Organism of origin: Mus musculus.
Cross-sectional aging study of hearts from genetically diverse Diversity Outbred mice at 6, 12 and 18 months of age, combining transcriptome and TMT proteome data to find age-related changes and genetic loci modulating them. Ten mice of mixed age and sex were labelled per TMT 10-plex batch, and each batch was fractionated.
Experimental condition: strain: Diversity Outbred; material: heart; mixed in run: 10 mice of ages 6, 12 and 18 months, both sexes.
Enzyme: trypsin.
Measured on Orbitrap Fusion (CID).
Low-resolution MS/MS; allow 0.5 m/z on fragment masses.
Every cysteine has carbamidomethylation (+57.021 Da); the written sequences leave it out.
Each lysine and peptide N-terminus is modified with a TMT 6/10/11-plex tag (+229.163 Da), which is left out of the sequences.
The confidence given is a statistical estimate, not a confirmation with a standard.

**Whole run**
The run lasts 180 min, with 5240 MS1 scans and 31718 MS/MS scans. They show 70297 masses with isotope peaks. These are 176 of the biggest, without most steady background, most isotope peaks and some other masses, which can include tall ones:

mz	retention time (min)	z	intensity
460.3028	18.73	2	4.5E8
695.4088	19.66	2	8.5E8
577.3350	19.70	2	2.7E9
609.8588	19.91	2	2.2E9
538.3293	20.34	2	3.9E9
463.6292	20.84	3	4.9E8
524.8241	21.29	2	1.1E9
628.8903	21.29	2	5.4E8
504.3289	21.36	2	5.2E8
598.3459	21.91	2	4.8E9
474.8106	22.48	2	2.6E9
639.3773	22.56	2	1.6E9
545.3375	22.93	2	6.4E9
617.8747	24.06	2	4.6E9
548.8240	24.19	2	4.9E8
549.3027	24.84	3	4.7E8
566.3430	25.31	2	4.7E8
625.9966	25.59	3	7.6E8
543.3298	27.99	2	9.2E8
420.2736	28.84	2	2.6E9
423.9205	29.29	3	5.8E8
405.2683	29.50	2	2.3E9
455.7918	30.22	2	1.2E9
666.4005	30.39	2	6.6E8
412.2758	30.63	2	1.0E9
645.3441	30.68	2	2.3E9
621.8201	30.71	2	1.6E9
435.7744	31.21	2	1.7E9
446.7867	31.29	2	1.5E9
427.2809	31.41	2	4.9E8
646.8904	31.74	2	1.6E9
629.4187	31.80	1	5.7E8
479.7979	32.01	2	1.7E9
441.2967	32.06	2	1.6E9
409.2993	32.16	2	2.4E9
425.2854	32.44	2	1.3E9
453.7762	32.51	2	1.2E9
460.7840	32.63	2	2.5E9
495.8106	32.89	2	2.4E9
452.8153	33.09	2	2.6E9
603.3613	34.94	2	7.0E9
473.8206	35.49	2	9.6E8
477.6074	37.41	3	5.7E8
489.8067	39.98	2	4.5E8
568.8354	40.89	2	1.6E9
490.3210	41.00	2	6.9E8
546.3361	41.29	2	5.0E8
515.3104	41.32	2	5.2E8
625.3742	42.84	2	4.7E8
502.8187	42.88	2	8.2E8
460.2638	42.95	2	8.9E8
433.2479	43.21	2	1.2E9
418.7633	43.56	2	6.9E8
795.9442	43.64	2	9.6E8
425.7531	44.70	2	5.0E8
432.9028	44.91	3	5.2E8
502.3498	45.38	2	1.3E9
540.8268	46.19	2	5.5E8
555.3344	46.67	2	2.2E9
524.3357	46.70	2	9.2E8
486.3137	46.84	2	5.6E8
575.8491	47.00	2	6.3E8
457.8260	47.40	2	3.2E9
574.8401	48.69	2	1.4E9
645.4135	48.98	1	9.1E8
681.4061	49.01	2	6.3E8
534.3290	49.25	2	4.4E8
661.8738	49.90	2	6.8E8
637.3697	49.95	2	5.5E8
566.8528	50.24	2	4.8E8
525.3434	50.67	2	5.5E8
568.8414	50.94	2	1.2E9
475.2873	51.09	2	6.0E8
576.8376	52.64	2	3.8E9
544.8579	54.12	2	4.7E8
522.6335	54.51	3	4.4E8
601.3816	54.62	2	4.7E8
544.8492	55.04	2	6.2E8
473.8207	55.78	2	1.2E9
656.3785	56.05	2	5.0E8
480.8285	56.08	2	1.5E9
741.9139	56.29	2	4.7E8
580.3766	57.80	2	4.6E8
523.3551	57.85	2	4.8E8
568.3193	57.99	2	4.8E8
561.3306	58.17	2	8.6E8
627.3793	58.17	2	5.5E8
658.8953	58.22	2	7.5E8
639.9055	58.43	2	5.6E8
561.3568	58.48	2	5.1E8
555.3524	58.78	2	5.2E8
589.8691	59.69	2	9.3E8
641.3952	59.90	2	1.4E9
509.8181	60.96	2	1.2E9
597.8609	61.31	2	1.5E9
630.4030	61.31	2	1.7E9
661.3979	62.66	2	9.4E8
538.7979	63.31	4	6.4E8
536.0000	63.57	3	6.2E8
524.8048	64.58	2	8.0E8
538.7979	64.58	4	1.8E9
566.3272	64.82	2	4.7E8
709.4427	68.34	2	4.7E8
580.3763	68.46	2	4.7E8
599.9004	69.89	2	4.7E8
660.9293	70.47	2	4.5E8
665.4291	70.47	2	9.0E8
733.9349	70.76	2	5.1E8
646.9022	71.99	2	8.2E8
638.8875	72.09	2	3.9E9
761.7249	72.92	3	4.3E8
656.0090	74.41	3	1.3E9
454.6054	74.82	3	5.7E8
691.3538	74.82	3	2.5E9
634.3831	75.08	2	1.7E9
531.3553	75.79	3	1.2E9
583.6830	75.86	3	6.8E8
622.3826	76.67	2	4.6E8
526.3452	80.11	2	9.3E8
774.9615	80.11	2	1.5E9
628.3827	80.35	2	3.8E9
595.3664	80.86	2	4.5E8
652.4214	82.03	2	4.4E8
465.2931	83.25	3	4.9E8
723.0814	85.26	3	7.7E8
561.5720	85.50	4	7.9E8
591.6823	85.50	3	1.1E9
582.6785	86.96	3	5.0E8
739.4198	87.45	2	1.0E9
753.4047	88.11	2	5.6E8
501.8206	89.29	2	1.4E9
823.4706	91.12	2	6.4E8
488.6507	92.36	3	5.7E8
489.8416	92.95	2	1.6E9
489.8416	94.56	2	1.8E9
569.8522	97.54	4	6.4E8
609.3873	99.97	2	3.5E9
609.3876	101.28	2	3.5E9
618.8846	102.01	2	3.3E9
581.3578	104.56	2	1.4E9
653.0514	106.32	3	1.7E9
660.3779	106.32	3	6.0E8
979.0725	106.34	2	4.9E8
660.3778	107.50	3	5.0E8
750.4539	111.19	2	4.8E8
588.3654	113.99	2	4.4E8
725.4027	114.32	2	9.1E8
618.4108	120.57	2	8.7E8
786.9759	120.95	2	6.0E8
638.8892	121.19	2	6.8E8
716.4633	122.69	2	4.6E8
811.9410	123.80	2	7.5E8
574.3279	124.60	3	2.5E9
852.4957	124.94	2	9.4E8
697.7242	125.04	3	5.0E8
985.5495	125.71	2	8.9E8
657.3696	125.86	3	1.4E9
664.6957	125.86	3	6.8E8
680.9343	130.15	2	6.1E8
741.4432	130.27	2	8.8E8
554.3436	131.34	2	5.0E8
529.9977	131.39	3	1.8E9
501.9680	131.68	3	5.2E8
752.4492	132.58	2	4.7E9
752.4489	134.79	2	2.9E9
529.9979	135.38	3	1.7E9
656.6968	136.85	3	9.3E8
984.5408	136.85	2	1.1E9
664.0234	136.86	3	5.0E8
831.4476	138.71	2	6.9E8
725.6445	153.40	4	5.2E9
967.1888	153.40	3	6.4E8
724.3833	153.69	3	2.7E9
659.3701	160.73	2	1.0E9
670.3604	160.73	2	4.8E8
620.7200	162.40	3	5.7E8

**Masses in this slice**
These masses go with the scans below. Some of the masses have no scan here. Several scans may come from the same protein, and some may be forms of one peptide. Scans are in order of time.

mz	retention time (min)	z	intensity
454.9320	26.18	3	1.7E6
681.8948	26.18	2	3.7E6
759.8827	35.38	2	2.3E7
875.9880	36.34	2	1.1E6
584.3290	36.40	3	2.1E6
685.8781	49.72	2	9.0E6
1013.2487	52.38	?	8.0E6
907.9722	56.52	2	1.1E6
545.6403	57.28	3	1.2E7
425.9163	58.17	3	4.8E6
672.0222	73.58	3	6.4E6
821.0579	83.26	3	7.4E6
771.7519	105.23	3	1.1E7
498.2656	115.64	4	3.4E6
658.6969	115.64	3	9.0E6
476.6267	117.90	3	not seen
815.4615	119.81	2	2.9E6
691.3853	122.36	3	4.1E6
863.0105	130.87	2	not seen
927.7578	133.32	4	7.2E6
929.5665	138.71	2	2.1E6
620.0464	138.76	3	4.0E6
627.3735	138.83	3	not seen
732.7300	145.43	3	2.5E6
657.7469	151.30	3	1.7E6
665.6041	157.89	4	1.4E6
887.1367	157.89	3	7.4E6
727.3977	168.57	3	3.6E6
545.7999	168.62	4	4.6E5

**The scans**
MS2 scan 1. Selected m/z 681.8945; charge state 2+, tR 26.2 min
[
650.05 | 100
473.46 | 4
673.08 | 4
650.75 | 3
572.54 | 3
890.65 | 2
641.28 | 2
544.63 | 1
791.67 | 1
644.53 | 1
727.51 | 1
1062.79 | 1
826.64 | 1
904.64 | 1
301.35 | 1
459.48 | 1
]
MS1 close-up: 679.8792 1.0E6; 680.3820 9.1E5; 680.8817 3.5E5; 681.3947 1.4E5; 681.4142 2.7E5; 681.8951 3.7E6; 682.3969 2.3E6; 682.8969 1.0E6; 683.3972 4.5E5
Top candidate: ASAIM(ox)GNPK
Match confidence: 90%
Matched peaks:
301.35 → b1
459.48 → b3
473.46 → y2
572.54 → b4
673.08 → precursor-H2O++
890.65 → b7

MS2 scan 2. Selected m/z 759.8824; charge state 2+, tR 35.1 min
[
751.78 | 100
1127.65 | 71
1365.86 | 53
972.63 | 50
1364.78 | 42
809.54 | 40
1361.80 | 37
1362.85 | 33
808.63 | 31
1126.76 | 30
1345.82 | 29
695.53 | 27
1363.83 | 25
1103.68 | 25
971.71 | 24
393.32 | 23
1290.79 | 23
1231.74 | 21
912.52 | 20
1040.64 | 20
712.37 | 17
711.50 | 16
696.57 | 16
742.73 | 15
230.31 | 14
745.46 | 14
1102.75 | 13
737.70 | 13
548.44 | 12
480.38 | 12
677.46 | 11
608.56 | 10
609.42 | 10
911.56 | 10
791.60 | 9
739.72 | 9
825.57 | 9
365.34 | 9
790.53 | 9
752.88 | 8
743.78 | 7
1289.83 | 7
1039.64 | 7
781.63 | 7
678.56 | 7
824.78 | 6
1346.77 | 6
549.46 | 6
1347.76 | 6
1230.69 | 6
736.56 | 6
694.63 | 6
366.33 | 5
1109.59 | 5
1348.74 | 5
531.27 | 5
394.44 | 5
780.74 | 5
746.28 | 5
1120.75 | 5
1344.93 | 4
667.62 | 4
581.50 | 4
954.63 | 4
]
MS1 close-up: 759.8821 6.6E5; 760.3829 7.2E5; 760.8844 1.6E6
Top candidate: YSQSIYMQNR
Match confidence: 99%
Matched peaks:
365.34 → a1
393.32 → b1
394.44 → b1 isotope
480.38 → b2
548.44 → y4
608.56 → b3
667.62 → a4
677.46 → b4-H2O
695.53 → b4
696.57 → b4 isotope
711.50 → y5
790.53 → b5-H2O
791.60 → b5-NH3
808.63 → b5
911.56 → y7
954.63 → b6-NH3
971.71 → b6
1039.64 → y8
1102.75 → b7
1109.59 → y9-NH3
1126.76 → y9
1230.69 → b8
1344.93 → b9

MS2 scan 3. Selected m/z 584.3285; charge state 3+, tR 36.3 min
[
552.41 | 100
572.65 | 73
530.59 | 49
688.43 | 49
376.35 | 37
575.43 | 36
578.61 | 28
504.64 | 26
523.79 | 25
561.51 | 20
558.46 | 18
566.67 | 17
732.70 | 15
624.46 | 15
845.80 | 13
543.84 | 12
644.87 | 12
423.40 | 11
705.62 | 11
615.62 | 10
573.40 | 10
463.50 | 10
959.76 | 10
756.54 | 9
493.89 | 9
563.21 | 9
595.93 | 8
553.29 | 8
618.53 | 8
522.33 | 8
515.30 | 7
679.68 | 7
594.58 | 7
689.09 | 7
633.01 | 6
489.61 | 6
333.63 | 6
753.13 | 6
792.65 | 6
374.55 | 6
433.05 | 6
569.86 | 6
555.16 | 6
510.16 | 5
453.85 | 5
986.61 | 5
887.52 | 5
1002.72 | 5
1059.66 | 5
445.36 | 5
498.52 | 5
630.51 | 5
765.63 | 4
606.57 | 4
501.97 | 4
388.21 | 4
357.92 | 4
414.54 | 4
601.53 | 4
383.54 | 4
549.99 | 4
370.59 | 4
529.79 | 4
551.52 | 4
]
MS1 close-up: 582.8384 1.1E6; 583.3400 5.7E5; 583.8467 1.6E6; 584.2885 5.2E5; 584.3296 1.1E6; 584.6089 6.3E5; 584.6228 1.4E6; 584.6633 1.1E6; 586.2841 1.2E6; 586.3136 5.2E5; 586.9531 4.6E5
Top candidate: SSQSLLNSSNQK
Match confidence: 99%
Matched peaks:
376.35 → y1
423.40 → b6++
504.64 → y2
578.61 → precursor-H2O+++
615.62 → b10-H2O++
618.53 → y3
624.46 → b10++
688.43 → b11++
705.62 → y4
732.70 → b5
792.65 → y5
845.80 → b6
959.76 → b7

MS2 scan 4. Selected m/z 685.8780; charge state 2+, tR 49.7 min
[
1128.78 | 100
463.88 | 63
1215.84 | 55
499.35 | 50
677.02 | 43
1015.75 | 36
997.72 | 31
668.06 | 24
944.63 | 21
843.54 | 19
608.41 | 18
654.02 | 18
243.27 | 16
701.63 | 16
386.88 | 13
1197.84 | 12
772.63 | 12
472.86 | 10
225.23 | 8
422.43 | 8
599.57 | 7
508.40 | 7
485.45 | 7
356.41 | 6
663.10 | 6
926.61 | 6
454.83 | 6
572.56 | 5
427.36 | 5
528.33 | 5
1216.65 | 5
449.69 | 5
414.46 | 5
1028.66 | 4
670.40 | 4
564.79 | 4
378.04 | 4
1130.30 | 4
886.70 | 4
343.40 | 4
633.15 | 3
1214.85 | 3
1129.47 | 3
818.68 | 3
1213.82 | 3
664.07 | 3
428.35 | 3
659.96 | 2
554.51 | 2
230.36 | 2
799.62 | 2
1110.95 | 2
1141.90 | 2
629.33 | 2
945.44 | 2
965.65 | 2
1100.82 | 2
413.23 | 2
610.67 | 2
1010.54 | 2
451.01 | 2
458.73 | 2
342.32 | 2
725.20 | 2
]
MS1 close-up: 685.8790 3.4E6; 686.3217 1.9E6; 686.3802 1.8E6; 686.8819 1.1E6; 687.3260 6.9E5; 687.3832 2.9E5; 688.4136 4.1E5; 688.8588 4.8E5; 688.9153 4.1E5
Top candidate: LAASEAATAISH
Match confidence: 99%
Matched peaks:
225.23 → y2-H2O
243.27 → y2
343.40 → b1
356.41 → y3
414.46 → b2
427.36 → y4
485.45 → b3
528.33 → y5
554.51 → b4-H2O
572.56 → b4
599.57 → y6
670.40 → y7
677.02 → precursor-H2O++
701.63 → b5
772.63 → b6
799.62 → y8
843.54 → b7
886.70 → y9
926.61 → b8-H2O
944.63 → b8
945.44 → b8 isotope
997.72 → b9-H2O
1015.75 → b9
1028.66 → y11
1128.78 → b10
1197.84 → b11-H2O
1215.84 → b11
1216.65 → b11 isotope

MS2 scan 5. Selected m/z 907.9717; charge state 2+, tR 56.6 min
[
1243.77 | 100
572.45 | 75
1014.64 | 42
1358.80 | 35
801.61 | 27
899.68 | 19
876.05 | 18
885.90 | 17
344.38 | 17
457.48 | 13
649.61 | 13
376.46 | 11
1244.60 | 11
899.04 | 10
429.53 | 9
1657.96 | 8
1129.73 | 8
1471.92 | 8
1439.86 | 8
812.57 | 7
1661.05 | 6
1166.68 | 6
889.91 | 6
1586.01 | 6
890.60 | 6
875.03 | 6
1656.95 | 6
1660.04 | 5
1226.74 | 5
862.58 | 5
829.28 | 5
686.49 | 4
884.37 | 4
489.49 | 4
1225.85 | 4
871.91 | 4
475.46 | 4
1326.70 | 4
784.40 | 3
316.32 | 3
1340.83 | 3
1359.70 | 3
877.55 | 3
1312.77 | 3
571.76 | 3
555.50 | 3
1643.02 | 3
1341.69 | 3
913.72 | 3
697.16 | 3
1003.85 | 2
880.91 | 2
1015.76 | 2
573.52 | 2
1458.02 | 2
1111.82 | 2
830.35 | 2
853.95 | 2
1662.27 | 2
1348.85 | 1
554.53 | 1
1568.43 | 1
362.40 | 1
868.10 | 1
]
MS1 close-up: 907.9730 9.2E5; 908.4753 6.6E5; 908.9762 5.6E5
Top candidate: NIN(deam)NDTTYCIK
Match confidence: 75%
Other candidates: NINN(deam)DTTYCIK, 25%
Positional isomers that this scan does not fully resolve.
Matched peaks under the best match:
316.32 → a1
344.38 → b1
376.46 → y1
429.53 → a2
457.48 → b2
489.49 → y2
554.53 → b3-H2O
555.50 → b3-NH3
572.45 → b3
573.52 → b3 isotope
649.61 → y3
686.49 → b4
801.61 → b5
812.57 → y4
899.04 → precursor-H2O++
913.72 → y5
1014.64 → y6
1015.76 → y6 isotope
1129.73 → y7
1166.68 → b8
1225.85 → y8-H2O
1226.74 → y8-NH3
1243.77 → y8
1244.60 → y8 isotope
1326.70 → b9
1340.83 → y9-H2O
1358.80 → y9
1359.70 → y9 isotope
1439.86 → b10
1471.92 → y10

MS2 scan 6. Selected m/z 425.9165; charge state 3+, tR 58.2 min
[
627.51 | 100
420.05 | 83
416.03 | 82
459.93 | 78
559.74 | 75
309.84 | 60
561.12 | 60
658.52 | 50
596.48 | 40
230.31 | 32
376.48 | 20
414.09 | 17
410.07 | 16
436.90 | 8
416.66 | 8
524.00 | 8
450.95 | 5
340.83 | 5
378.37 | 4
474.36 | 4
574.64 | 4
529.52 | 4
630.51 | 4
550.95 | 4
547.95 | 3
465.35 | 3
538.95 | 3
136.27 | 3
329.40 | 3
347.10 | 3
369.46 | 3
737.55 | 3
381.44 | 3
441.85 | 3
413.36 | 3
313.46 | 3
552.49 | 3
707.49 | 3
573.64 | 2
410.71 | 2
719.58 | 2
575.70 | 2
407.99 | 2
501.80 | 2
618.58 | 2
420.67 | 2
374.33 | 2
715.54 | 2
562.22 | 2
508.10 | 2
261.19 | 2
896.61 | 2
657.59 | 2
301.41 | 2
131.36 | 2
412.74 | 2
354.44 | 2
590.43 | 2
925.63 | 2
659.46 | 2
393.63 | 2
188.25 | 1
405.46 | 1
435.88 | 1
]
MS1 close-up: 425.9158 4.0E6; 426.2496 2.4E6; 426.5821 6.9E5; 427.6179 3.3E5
Top candidate: VEAQENK
Match confidence: 45%
Other candidates: something else, 55%
Matched peaks:
374.33 → y4++
376.48 → y1
410.07 → y5++
420.05 → precursor-H2O+++
450.95 → b6++
474.36 → y6++

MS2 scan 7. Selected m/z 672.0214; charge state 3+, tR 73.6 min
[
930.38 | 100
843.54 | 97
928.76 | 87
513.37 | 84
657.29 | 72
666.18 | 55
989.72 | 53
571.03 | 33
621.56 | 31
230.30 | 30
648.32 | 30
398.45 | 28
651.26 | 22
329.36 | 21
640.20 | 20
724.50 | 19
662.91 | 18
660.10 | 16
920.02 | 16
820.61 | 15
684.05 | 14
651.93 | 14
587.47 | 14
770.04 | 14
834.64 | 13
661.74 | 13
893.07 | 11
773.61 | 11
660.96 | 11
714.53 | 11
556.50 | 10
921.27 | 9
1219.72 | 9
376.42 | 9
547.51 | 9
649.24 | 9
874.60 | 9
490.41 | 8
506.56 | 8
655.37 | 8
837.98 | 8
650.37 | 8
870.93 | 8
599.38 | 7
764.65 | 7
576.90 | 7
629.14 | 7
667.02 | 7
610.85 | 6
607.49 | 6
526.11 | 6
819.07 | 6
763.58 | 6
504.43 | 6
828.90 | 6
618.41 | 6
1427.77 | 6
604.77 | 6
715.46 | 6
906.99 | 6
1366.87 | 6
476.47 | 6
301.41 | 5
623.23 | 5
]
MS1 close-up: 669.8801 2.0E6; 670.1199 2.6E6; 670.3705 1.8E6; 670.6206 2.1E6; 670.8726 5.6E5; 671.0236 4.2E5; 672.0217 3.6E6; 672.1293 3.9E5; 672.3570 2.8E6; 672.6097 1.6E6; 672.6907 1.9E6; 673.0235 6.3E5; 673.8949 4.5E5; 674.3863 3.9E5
Top candidate: VFATPEDTEVSPNK with a sodium ion in place of a proton (+21.982 Da); the site is not settled
Match confidence: 90%
Matched peaks:
301.41 → a1
329.36 → b1
376.42 → y1
476.47 → b2
490.41 → y2
504.43 → y7-H2O++
513.37 → y7++
547.51 → b3
571.03 → y8++
587.47 → y3
621.56 → b9++
648.32 → b4
649.24 → b4 isotope
666.18 → precursor-H2O+++
684.05 → y10++
714.53 → b11++
770.04 → y12++
773.61 → y5
834.64 → y13-H2O++
843.54 → y13++
874.60 → b6
989.72 → b7
1366.87 → y10
1427.77 → b11

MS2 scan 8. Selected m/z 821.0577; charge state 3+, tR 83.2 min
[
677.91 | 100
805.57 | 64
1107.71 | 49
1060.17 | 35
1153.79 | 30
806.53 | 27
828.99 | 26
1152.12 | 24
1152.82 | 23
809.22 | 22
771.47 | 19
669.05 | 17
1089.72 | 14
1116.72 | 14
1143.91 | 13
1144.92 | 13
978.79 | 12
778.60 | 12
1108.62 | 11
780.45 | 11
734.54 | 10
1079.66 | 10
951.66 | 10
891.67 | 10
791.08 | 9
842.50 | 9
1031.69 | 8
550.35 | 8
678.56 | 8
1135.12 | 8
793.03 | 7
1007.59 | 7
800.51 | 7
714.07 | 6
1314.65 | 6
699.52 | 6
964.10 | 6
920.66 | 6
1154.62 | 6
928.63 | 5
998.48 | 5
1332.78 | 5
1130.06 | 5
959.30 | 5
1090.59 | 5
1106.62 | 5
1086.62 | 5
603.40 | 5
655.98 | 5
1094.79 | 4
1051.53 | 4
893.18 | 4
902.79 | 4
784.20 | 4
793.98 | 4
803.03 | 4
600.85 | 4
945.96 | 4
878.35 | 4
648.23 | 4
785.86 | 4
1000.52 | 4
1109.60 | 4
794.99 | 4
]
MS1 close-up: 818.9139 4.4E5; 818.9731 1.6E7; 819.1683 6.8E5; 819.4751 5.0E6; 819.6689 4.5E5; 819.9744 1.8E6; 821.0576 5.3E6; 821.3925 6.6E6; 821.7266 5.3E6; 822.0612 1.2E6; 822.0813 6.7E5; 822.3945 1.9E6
Top candidate: unknown

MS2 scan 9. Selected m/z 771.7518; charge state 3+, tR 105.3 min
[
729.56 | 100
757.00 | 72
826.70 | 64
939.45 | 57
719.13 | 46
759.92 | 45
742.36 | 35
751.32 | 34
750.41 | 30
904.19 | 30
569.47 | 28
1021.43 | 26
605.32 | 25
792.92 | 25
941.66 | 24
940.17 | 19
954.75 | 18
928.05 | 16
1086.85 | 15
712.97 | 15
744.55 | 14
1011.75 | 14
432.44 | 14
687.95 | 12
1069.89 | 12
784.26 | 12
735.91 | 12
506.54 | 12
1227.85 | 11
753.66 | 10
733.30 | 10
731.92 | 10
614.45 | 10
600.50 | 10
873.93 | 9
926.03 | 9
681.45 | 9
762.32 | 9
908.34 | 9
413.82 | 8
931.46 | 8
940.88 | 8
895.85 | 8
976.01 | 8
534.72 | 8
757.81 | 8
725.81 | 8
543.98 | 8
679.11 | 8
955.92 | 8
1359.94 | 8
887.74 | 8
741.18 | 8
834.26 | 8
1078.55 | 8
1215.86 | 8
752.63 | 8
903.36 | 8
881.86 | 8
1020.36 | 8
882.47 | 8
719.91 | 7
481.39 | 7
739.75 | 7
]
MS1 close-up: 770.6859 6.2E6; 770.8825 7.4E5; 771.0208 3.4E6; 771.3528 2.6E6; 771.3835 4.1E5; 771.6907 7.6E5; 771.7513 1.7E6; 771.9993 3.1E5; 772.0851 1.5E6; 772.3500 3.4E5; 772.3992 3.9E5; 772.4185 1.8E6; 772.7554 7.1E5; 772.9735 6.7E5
Top candidate: LASVEPQGSEFLGTVHSLGR
Match confidence: 99%
Matched peaks:
432.44 → y4
543.98 → y10++
569.47 → y5
600.50 → b4
605.32 → y17+++ or b10-H2O++
614.45 → b10++
679.11 → b11-H2O++
687.95 → b11++
729.56 → b5
744.55 → y14++ or b12++
752.63 → y7-NH3
784.26 → y15-H2O++
826.70 → b6 or y8
941.66 → b16++ or y18-H2O++
954.75 → b7
955.92 → b7 isotope
1011.75 → b8
1086.85 → y10
1215.86 → y11
1227.85 → b10
1359.94 → y13

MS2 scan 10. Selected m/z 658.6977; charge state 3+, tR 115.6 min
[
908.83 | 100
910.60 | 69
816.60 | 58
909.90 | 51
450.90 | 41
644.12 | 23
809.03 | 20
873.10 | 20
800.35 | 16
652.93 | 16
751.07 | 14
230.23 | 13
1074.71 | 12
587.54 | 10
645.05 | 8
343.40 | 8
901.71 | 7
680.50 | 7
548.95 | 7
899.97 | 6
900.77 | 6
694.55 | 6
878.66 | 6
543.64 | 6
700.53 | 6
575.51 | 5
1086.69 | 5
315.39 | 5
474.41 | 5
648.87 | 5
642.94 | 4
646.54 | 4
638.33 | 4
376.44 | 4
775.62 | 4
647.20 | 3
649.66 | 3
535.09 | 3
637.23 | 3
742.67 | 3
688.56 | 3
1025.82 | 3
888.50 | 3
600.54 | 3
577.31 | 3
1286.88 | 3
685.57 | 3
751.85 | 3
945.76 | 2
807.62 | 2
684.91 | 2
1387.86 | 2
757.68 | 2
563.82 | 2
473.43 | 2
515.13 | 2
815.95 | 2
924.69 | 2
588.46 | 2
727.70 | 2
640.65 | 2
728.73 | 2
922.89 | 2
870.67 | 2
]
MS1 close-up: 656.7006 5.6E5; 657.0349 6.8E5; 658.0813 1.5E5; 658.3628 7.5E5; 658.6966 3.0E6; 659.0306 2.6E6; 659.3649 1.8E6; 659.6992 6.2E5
Top candidate: unknown

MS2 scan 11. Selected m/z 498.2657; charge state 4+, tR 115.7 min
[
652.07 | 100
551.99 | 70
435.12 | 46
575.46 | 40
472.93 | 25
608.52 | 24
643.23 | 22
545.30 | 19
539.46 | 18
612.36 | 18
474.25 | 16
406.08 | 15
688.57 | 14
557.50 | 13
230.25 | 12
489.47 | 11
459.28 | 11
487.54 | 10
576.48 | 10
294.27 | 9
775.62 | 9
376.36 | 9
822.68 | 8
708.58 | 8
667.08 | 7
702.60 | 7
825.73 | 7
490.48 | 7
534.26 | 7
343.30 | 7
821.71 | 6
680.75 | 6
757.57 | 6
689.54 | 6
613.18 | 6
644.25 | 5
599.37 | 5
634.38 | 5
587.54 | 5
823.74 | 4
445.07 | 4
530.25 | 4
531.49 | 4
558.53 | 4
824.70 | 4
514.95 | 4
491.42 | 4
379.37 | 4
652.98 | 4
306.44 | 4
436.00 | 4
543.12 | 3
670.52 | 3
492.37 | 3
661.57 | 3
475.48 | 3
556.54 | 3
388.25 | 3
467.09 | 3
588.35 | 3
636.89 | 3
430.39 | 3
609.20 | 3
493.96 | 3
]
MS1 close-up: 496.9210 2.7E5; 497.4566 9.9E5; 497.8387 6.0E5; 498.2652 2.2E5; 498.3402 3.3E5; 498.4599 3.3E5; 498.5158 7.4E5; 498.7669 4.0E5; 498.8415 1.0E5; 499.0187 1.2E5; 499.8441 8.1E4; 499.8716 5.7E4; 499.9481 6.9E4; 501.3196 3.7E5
Top candidate: IMTISIGEGYAPNK and a calcium ion in place of two protons (+37.947 Da), position not fixed by the fragments
Match confidence: 90%
Matched peaks:
294.27 → y3++
343.30 → b1
376.36 → y1
474.25 → b2
551.99 → y8++
575.46 → b3
576.48 → b3 isotope
587.54 → y3
608.52 → y9++
652.07 → y10++
670.52 → b4-H2O
688.57 → b4
689.54 → b4 isotope
708.58 → y11++
757.57 → b5-H2O
775.62 → b5

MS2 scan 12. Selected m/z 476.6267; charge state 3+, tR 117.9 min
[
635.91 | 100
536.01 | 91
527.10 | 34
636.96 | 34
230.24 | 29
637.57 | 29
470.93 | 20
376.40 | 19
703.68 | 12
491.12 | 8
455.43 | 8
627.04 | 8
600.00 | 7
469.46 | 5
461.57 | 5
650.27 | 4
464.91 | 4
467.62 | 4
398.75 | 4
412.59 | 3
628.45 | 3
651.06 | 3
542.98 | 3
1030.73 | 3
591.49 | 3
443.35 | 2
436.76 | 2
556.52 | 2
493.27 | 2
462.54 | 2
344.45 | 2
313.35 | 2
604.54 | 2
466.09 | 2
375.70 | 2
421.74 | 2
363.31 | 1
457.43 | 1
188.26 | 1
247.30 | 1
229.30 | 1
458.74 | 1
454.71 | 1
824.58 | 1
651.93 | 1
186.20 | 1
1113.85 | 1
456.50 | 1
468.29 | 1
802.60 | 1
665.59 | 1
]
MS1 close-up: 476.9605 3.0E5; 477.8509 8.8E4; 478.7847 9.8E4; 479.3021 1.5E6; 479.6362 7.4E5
Top candidate: NVIFVIDK, carrying a sodium ion in place of a proton (+21.982 Da) at an undetermined site
Match confidence: 40%
Other candidates: something else, 60%
Matched peaks:
376.40 → y1
436.76 → y5++
443.35 → b2
470.93 → precursor-H2O+++
493.27 → y6++
527.10 → b7++
542.98 → y7++
556.52 → b3
703.68 → b4

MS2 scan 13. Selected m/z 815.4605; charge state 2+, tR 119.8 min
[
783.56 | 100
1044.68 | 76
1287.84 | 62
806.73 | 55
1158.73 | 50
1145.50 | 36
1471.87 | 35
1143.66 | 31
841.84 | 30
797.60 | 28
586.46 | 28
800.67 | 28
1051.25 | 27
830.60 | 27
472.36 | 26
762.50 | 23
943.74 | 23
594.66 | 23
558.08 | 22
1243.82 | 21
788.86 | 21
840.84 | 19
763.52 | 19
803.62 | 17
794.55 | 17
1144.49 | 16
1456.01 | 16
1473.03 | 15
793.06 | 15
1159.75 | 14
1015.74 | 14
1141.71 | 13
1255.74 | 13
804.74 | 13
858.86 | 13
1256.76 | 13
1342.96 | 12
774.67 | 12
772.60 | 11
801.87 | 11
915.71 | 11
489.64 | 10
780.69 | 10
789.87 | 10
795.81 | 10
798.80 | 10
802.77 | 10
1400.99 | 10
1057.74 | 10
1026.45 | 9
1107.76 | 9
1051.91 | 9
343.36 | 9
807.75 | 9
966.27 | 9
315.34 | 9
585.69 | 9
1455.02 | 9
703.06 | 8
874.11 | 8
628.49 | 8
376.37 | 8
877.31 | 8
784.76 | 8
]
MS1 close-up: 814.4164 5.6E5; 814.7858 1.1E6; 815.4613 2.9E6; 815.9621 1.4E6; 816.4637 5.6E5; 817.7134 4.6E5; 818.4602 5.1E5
Top candidate: IENPFLNGEVIR
Match confidence: 99%
Matched peaks:
315.34 → a1
343.36 → b1
472.36 → b2
586.46 → b3
783.56 → y7-NH3
800.67 → y7
801.87 → y7 isotope
806.73 → precursor-H2O++
830.60 → b5
915.71 → a6
943.74 → b6
1044.68 → y9
1057.74 → b7
1141.71 → y10-NH3
1158.73 → y10
1159.75 → y10 isotope
1243.82 → b9
1287.84 → y11
1342.96 → b10
1456.01 → b11

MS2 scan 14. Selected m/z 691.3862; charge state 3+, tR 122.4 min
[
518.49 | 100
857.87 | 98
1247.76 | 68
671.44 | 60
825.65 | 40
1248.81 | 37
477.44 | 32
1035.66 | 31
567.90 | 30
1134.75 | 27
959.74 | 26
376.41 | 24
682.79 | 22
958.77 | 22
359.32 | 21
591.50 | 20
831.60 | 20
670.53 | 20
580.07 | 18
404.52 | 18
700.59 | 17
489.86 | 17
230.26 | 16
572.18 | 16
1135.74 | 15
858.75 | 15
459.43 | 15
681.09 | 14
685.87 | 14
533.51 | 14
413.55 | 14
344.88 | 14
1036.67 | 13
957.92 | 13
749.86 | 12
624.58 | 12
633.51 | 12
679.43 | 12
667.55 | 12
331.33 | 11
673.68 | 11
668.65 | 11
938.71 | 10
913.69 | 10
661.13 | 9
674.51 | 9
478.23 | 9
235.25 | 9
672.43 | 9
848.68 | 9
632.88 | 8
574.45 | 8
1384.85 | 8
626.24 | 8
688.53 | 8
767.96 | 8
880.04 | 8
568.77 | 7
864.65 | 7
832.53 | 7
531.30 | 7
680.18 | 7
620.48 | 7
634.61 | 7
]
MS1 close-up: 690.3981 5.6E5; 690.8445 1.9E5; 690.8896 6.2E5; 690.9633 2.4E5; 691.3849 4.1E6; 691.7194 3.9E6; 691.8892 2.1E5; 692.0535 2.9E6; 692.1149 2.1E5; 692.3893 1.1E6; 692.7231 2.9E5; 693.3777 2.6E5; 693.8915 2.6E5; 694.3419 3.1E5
Top candidate: EPPFMFGVLHPNTK
Match confidence: 99%
Matched peaks:
331.33 → a1
344.88 → y4++
359.32 → b1
376.41 → y1
413.55 → y5++
459.43 → y2-H2O
477.44 → y2
518.49 → b7++
567.90 → b8++
572.18 → y13+++
574.45 → y3-NH3
591.50 → y3
624.58 → b9++
670.53 → y4-H2O
685.87 → precursor-H2O+++
688.53 → y4
700.59 → b4
825.65 → y5
831.60 → b5
832.53 → b5 isotope
857.87 → y13++
938.71 → y6
1035.66 → b7
1036.67 → b7 isotope
1134.75 → b8
1135.74 → b8 isotope
1247.76 → b9
1248.81 → b9 isotope
1384.85 → b10

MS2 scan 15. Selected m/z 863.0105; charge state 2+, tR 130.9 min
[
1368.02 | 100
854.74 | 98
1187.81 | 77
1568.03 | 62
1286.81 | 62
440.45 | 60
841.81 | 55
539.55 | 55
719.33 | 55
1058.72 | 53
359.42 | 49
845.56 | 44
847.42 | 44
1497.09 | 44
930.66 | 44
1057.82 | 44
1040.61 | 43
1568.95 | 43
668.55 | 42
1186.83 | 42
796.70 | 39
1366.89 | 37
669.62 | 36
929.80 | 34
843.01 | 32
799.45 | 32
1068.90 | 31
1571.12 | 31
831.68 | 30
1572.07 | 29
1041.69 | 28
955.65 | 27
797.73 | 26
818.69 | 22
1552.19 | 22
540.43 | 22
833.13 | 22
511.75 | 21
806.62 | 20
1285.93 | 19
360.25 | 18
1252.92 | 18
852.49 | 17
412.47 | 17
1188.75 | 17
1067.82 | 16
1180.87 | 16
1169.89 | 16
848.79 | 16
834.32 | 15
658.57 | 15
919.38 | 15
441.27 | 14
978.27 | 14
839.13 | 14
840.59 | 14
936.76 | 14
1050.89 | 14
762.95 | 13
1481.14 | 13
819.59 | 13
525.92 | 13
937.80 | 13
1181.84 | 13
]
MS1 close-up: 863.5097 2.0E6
Top candidate: PLVEQGTILADIAR
Match confidence: 99%
Matched peaks:
359.42 → y3
412.47 → a2
440.45 → b2
441.27 → b2 isotope
539.55 → b3
540.43 → b3 isotope
658.57 → y6
668.55 → b4
796.70 → b5
797.73 → b5 isotope
929.80 → y9
936.76 → b7-H2O
1057.82 → y10
1067.82 → b8
1180.87 → b9
1181.84 → b9 isotope
1186.83 → y11
1285.93 → y12
1366.89 → b11

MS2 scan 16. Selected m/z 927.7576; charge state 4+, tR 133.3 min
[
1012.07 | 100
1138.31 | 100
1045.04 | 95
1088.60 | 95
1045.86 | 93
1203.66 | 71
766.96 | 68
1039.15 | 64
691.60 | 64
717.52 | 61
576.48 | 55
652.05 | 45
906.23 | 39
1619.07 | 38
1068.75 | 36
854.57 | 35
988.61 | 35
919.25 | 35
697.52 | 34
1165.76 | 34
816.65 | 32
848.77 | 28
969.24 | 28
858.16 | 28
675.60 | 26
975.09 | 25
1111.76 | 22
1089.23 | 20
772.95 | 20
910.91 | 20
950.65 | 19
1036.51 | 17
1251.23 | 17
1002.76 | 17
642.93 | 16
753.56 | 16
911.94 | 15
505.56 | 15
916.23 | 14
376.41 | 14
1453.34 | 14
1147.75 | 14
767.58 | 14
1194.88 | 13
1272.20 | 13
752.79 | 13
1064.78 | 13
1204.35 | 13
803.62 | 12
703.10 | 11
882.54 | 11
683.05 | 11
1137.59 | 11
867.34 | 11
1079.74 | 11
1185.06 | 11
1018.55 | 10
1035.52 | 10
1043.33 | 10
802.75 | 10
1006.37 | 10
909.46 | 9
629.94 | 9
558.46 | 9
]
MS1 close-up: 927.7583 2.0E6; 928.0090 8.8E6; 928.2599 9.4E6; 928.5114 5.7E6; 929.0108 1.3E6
Top candidate: YNFVTPLTHMVVTKPEGQEQFQVAEK
Match confidence: 99%
Matched peaks:
376.41 → y1
505.56 → y2
558.46 → y3-H2O
576.48 → y3
652.05 → b9++
675.60 → y4
717.52 → b10++
753.56 → b4
766.96 → b11++
772.95 → b16+++
803.62 → y5
816.65 → b12++
848.77 → y18+++
854.57 → b5
858.16 → b13-H2O++
867.34 → b13++
882.54 → y19+++
950.65 → y6
988.61 → y13++
1012.07 → b22+++
1039.15 → y14++
1064.78 → b7
1079.74 → y15-H2O++
1088.60 → y15++
1111.76 → b25+++
1138.31 → y16++
1147.75 → b8-H2O
1165.76 → b8
1194.88 → y17-H2O++
1203.66 → y17++
1251.23 → b18++
1272.20 → y18++
1453.34 → b21++
1619.07 → y12

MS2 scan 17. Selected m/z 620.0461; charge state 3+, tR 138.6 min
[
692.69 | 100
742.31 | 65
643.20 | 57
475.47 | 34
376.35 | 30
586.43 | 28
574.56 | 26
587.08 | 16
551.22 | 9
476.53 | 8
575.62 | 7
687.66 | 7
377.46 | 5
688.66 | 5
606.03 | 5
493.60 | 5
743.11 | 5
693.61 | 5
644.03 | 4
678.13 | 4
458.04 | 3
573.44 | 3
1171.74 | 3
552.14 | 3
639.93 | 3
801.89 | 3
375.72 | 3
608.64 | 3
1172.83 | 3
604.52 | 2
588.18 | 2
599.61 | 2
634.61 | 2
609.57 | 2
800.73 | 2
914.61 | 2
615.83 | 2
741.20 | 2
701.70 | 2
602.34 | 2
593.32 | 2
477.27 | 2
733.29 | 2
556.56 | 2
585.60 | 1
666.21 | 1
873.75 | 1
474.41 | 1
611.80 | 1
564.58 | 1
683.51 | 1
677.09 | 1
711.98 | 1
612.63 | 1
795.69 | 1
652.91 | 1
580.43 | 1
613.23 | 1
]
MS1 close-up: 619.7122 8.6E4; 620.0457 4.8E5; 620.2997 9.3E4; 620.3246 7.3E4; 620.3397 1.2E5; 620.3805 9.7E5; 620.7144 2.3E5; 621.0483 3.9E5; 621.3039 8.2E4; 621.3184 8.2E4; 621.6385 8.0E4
Top candidate: VMQVLNADAIVVK
Match confidence: 99%
Matched peaks:
376.35 → y1
377.46 → y1 isotope
458.04 → b6++
475.47 → y2
476.53 → y2 isotope
493.60 → b7++
551.22 → b8++
574.56 → y3
575.62 → y3 isotope
586.43 → y9++ or b9++
643.20 → b10++
692.69 → b11++
742.31 → b12++
800.73 → b5
914.61 → b6

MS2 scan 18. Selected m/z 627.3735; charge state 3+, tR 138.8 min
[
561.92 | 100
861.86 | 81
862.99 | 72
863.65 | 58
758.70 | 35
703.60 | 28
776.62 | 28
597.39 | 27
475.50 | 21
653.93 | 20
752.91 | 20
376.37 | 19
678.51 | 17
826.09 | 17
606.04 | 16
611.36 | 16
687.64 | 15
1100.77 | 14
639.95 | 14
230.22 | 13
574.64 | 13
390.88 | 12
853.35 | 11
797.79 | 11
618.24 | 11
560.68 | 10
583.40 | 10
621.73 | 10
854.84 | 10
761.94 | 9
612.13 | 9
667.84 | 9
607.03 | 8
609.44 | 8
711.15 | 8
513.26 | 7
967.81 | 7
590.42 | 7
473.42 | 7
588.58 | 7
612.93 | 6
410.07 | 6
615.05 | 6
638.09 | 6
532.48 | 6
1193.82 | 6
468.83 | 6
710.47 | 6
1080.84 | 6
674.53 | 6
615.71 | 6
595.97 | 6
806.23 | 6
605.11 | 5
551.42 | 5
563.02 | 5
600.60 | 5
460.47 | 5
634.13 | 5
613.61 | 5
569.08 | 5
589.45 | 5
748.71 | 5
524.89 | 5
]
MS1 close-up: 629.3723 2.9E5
Relative to scan 17, the neutral mass is about 21.98 Da heavier. Shared peaks include that scan's y1, y2 and y3. Moved by the same mass, divided by the ion's charge: that scan's b8++ to 561.92, b10++ to 653.93, b11++ to 703.60, b12++ to 752.91.
Top candidate: VMQVLNADAIVVK with a sodium ion in place of a proton (+21.982 Da); the site is not settled
Match confidence: 90%
Matched peaks:
376.37 → y1
460.47 → b2
475.50 → y2
561.92 → b8++
574.64 → y3
597.39 → b9++ or y9++
621.73 → precursor-H2O+++
638.09 → y10-H2O++
653.93 → b10++
687.64 → y4
703.60 → b11++
711.15 → y11++
752.91 → b12++
758.70 → y5
776.62 → y12++
1080.84 → y8

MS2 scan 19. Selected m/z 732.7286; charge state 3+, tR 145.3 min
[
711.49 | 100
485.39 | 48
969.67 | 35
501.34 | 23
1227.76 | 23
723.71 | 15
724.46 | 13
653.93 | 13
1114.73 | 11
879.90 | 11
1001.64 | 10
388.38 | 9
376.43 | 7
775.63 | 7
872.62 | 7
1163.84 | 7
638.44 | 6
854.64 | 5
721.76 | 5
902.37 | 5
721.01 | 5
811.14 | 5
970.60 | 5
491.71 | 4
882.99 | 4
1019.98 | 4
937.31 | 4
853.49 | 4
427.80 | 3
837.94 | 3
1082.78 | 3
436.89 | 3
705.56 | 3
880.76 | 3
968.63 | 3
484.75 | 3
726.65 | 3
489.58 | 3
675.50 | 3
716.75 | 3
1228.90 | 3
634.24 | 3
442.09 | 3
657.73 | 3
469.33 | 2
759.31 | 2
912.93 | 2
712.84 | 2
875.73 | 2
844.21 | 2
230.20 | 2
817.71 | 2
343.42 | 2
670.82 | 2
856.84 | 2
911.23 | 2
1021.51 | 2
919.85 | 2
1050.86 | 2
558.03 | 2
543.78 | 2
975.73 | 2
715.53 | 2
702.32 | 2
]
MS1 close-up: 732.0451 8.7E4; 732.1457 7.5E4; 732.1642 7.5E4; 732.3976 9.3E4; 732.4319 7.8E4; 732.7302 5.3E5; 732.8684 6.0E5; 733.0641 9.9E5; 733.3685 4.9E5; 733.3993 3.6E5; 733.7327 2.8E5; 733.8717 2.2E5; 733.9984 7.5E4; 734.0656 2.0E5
Top candidate: FWYQM(ox)ILPPHFDK
Match confidence: 99%
Matched peaks:
376.43 → y1
388.38 → y4++
436.89 → y5++
485.39 → y6++
501.34 → b5++
558.03 → b6++
638.44 → y3
653.93 → b8-H2O++
711.49 → b9++
726.65 → b3
775.63 → y4
817.71 → y11++
872.62 → y5
969.67 → y6
970.60 → y6 isotope
1001.64 → b5
1082.78 → y7
1114.73 → b6
1227.76 → b7
1228.90 → b7 isotope

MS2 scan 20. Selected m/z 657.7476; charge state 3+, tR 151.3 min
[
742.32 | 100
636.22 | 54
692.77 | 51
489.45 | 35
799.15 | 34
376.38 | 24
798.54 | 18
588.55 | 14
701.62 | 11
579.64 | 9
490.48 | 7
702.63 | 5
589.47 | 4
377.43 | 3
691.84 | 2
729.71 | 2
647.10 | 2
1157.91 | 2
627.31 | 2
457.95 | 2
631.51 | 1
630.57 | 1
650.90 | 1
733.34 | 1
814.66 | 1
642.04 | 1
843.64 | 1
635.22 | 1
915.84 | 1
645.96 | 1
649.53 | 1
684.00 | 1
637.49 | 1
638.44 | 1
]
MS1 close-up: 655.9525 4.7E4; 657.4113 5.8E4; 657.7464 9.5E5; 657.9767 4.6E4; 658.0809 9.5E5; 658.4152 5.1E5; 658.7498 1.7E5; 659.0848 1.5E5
Top candidate: LSTVVNADQILVIK
Match confidence: 99%
Matched peaks:
376.38 → y1
377.43 → y1 isotope
489.45 → y2
490.48 → y2 isotope
579.64 → b9++
588.55 → y3
589.47 → y3 isotope
636.22 → b10++
692.77 → b11++
701.62 → y4
702.63 → y4 isotope
742.32 → b12++
798.54 → b13++

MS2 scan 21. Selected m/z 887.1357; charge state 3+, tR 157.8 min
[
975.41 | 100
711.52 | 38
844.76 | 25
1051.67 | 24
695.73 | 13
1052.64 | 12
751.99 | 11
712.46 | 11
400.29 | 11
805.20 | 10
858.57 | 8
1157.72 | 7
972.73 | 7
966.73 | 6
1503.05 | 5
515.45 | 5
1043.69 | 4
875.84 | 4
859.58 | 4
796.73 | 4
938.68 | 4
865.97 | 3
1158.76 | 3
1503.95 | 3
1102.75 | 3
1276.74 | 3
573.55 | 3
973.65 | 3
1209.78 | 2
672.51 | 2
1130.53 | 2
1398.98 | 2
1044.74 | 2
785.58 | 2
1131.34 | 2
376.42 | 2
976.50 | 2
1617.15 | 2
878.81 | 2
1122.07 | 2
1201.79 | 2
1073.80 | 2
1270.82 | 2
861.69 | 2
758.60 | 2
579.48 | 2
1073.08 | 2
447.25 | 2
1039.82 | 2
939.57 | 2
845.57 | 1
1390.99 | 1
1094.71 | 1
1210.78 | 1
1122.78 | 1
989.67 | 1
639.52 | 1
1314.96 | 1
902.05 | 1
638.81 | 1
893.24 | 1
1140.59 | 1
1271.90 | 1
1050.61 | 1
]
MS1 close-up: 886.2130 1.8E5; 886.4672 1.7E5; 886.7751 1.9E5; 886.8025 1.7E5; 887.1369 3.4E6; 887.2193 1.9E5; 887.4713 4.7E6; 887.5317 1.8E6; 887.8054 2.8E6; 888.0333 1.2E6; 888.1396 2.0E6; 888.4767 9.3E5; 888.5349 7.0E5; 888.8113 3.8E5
Top candidate: SYVTEELPQLINANFPVDPQR
Match confidence: 99%
Matched peaks:
400.29 → y3
515.45 → y4
695.73 → b10++
711.52 → y6
712.46 → y6 isotope
751.99 → b11++
805.20 → y14++
844.76 → b13++
858.57 → y7
859.58 → y7 isotope
938.68 → b6
939.57 → b6 isotope
972.73 → y8
973.65 → y8 isotope
975.41 → b15++
1043.69 → y9
1044.74 → y9 isotope
1051.67 → b7
1052.64 → b7 isotope
1157.72 → y10
1158.76 → y10 isotope
1270.82 → y11
1271.90 → y11 isotope
1276.74 → b9
1503.05 → b11
1503.95 → b11 isotope

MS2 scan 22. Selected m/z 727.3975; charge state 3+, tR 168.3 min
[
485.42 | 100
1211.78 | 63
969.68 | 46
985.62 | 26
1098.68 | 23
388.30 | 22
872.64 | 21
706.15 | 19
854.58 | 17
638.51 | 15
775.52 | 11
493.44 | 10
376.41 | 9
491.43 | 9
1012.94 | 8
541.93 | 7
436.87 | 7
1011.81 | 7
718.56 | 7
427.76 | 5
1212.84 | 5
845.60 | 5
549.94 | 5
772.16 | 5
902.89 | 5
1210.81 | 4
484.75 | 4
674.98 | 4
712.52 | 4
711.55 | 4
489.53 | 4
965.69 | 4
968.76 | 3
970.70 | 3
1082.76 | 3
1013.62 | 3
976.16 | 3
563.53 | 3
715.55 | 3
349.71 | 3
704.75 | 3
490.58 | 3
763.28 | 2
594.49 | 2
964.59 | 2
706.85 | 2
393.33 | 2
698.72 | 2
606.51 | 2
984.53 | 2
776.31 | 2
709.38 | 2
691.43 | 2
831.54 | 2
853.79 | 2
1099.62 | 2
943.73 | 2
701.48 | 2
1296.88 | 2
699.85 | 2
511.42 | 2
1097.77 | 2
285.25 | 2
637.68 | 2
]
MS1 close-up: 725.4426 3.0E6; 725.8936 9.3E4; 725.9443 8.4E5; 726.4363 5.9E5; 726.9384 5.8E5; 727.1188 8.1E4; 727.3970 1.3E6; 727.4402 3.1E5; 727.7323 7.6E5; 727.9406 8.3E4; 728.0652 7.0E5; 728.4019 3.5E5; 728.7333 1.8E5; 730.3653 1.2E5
Relative to scan 19, the neutral mass is about 15.99 Da lighter. Recurring here: scan 19's y3, y4, y4++, y5, y5++, y6, y6++ and y7. Moved by the same mass, divided by the ion's charge: scan 19's b5 to 985.62, b5++ to 493.44, b6 to 1098.68, b6++ to 549.94, b7 to 1211.78.
Top candidate: FWYQMILPPHFDK
Match confidence: 99%
Matched peaks:
376.41 → y1
388.30 → y4++
436.87 → y5++
485.42 → y6++
491.43 → y2
493.44 → b5++
541.93 → y7++
549.94 → b6++
563.53 → b2
606.51 → b7++
638.51 → y3
772.16 → b10++
775.52 → y4
845.60 → b11++
854.58 → b4
872.64 → y5
969.68 → y6
970.70 → y6 isotope
985.62 → b5
1082.76 → y7
1098.68 → b6
1099.62 → b6 isotope
1211.78 → b7
1212.84 → b7 isotope

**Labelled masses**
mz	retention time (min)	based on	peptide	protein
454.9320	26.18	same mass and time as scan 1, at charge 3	ASAIM(ox)GNPK	Hbb-b2 (or a close relative)
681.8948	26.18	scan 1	ASAIM(ox)GNPK	Hbb-b2 (or a close relative)
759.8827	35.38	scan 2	YSQSIYMQNR	Pkp2
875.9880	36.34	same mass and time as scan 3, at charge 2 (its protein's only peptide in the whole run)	SSQSLLNSSNQK	Igkv8-24 (rests on one peptide)
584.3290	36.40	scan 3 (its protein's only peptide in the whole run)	SSQSLLNSSNQK	Igkv8-24 (rests on one peptide)
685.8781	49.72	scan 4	LAASEAATAISH	Acads
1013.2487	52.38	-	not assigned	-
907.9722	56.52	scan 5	NIN(deam)NDTTYCIK (site uncertain)	Lactb2
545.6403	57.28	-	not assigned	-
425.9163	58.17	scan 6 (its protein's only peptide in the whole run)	VEAQENK (only a guess)	Ppp1r13b, if the peptide is right (rests on one peptide)
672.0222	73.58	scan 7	VFATPEDTEVSPNK with a sodium ion in place of a proton (+21.982 Da); the site is not settled	Bcam
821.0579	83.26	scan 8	not assigned	-
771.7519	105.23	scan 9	LASVEPQGSEFLGTVHSLGR	Bcam
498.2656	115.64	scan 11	IMTISIGEGYAPNK + a calcium ion in place of two protons (+37.947 Da) (site open)	Pkp2
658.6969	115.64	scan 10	not assigned	-
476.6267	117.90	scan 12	NVIFVIDK + a sodium ion in place of a proton (+21.982 Da) (site open) (only a guess)	Itih4, if the peptide is right
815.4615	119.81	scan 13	IENPFLNGEVIR	Hsd17b10
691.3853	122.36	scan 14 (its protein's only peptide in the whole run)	EPPFMFGVLHPNTK	Apmap (rests on one peptide)
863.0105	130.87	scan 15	PLVEQGTILADIAR	Acad12
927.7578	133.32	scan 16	YNFVTPLTHMVVTKPEGQEQFQVAEK	Itih4
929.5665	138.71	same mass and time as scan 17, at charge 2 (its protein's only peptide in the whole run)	VMQVLNADAIVVK	Snd1 (rests on one peptide)
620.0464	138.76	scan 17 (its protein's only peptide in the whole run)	VMQVLNADAIVVK	Snd1 (rests on one peptide)
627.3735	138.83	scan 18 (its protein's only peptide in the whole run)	VMQVLNADAIVVK with a sodium ion in place of a proton (+21.982 Da) (unlocalised)	Snd1 (rests on one peptide)
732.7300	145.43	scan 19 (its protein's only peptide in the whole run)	FWYQM(ox)ILPPHFDK	Dpp4 (rests on one peptide)
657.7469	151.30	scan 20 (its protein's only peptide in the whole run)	LSTVVNADQILVIK	Abcb6 (rests on one peptide)
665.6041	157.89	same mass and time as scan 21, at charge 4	SYVTEELPQLINANFPVDPQR	Esd
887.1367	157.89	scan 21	SYVTEELPQLINANFPVDPQR	Esd
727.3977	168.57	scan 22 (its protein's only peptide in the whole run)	FWYQMILPPHFDK	Dpp4 (rests on one peptide)
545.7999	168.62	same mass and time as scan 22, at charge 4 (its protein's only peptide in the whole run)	FWYQMILPPHFDK	Dpp4 (rests on one peptide)

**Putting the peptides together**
- Scans 2 and 11: 2 peptides of Plakophilin-2 (Pkp2, Q9CQ73). These scans cover residues 540-549 and 736-749 of its 795 residues.
- Scans 7 and 9: 2 peptides of Basal cell adhesion molecule (Bcam, Q9R069). These scans cover residues 72-91 and 136-149 of its 622 residues.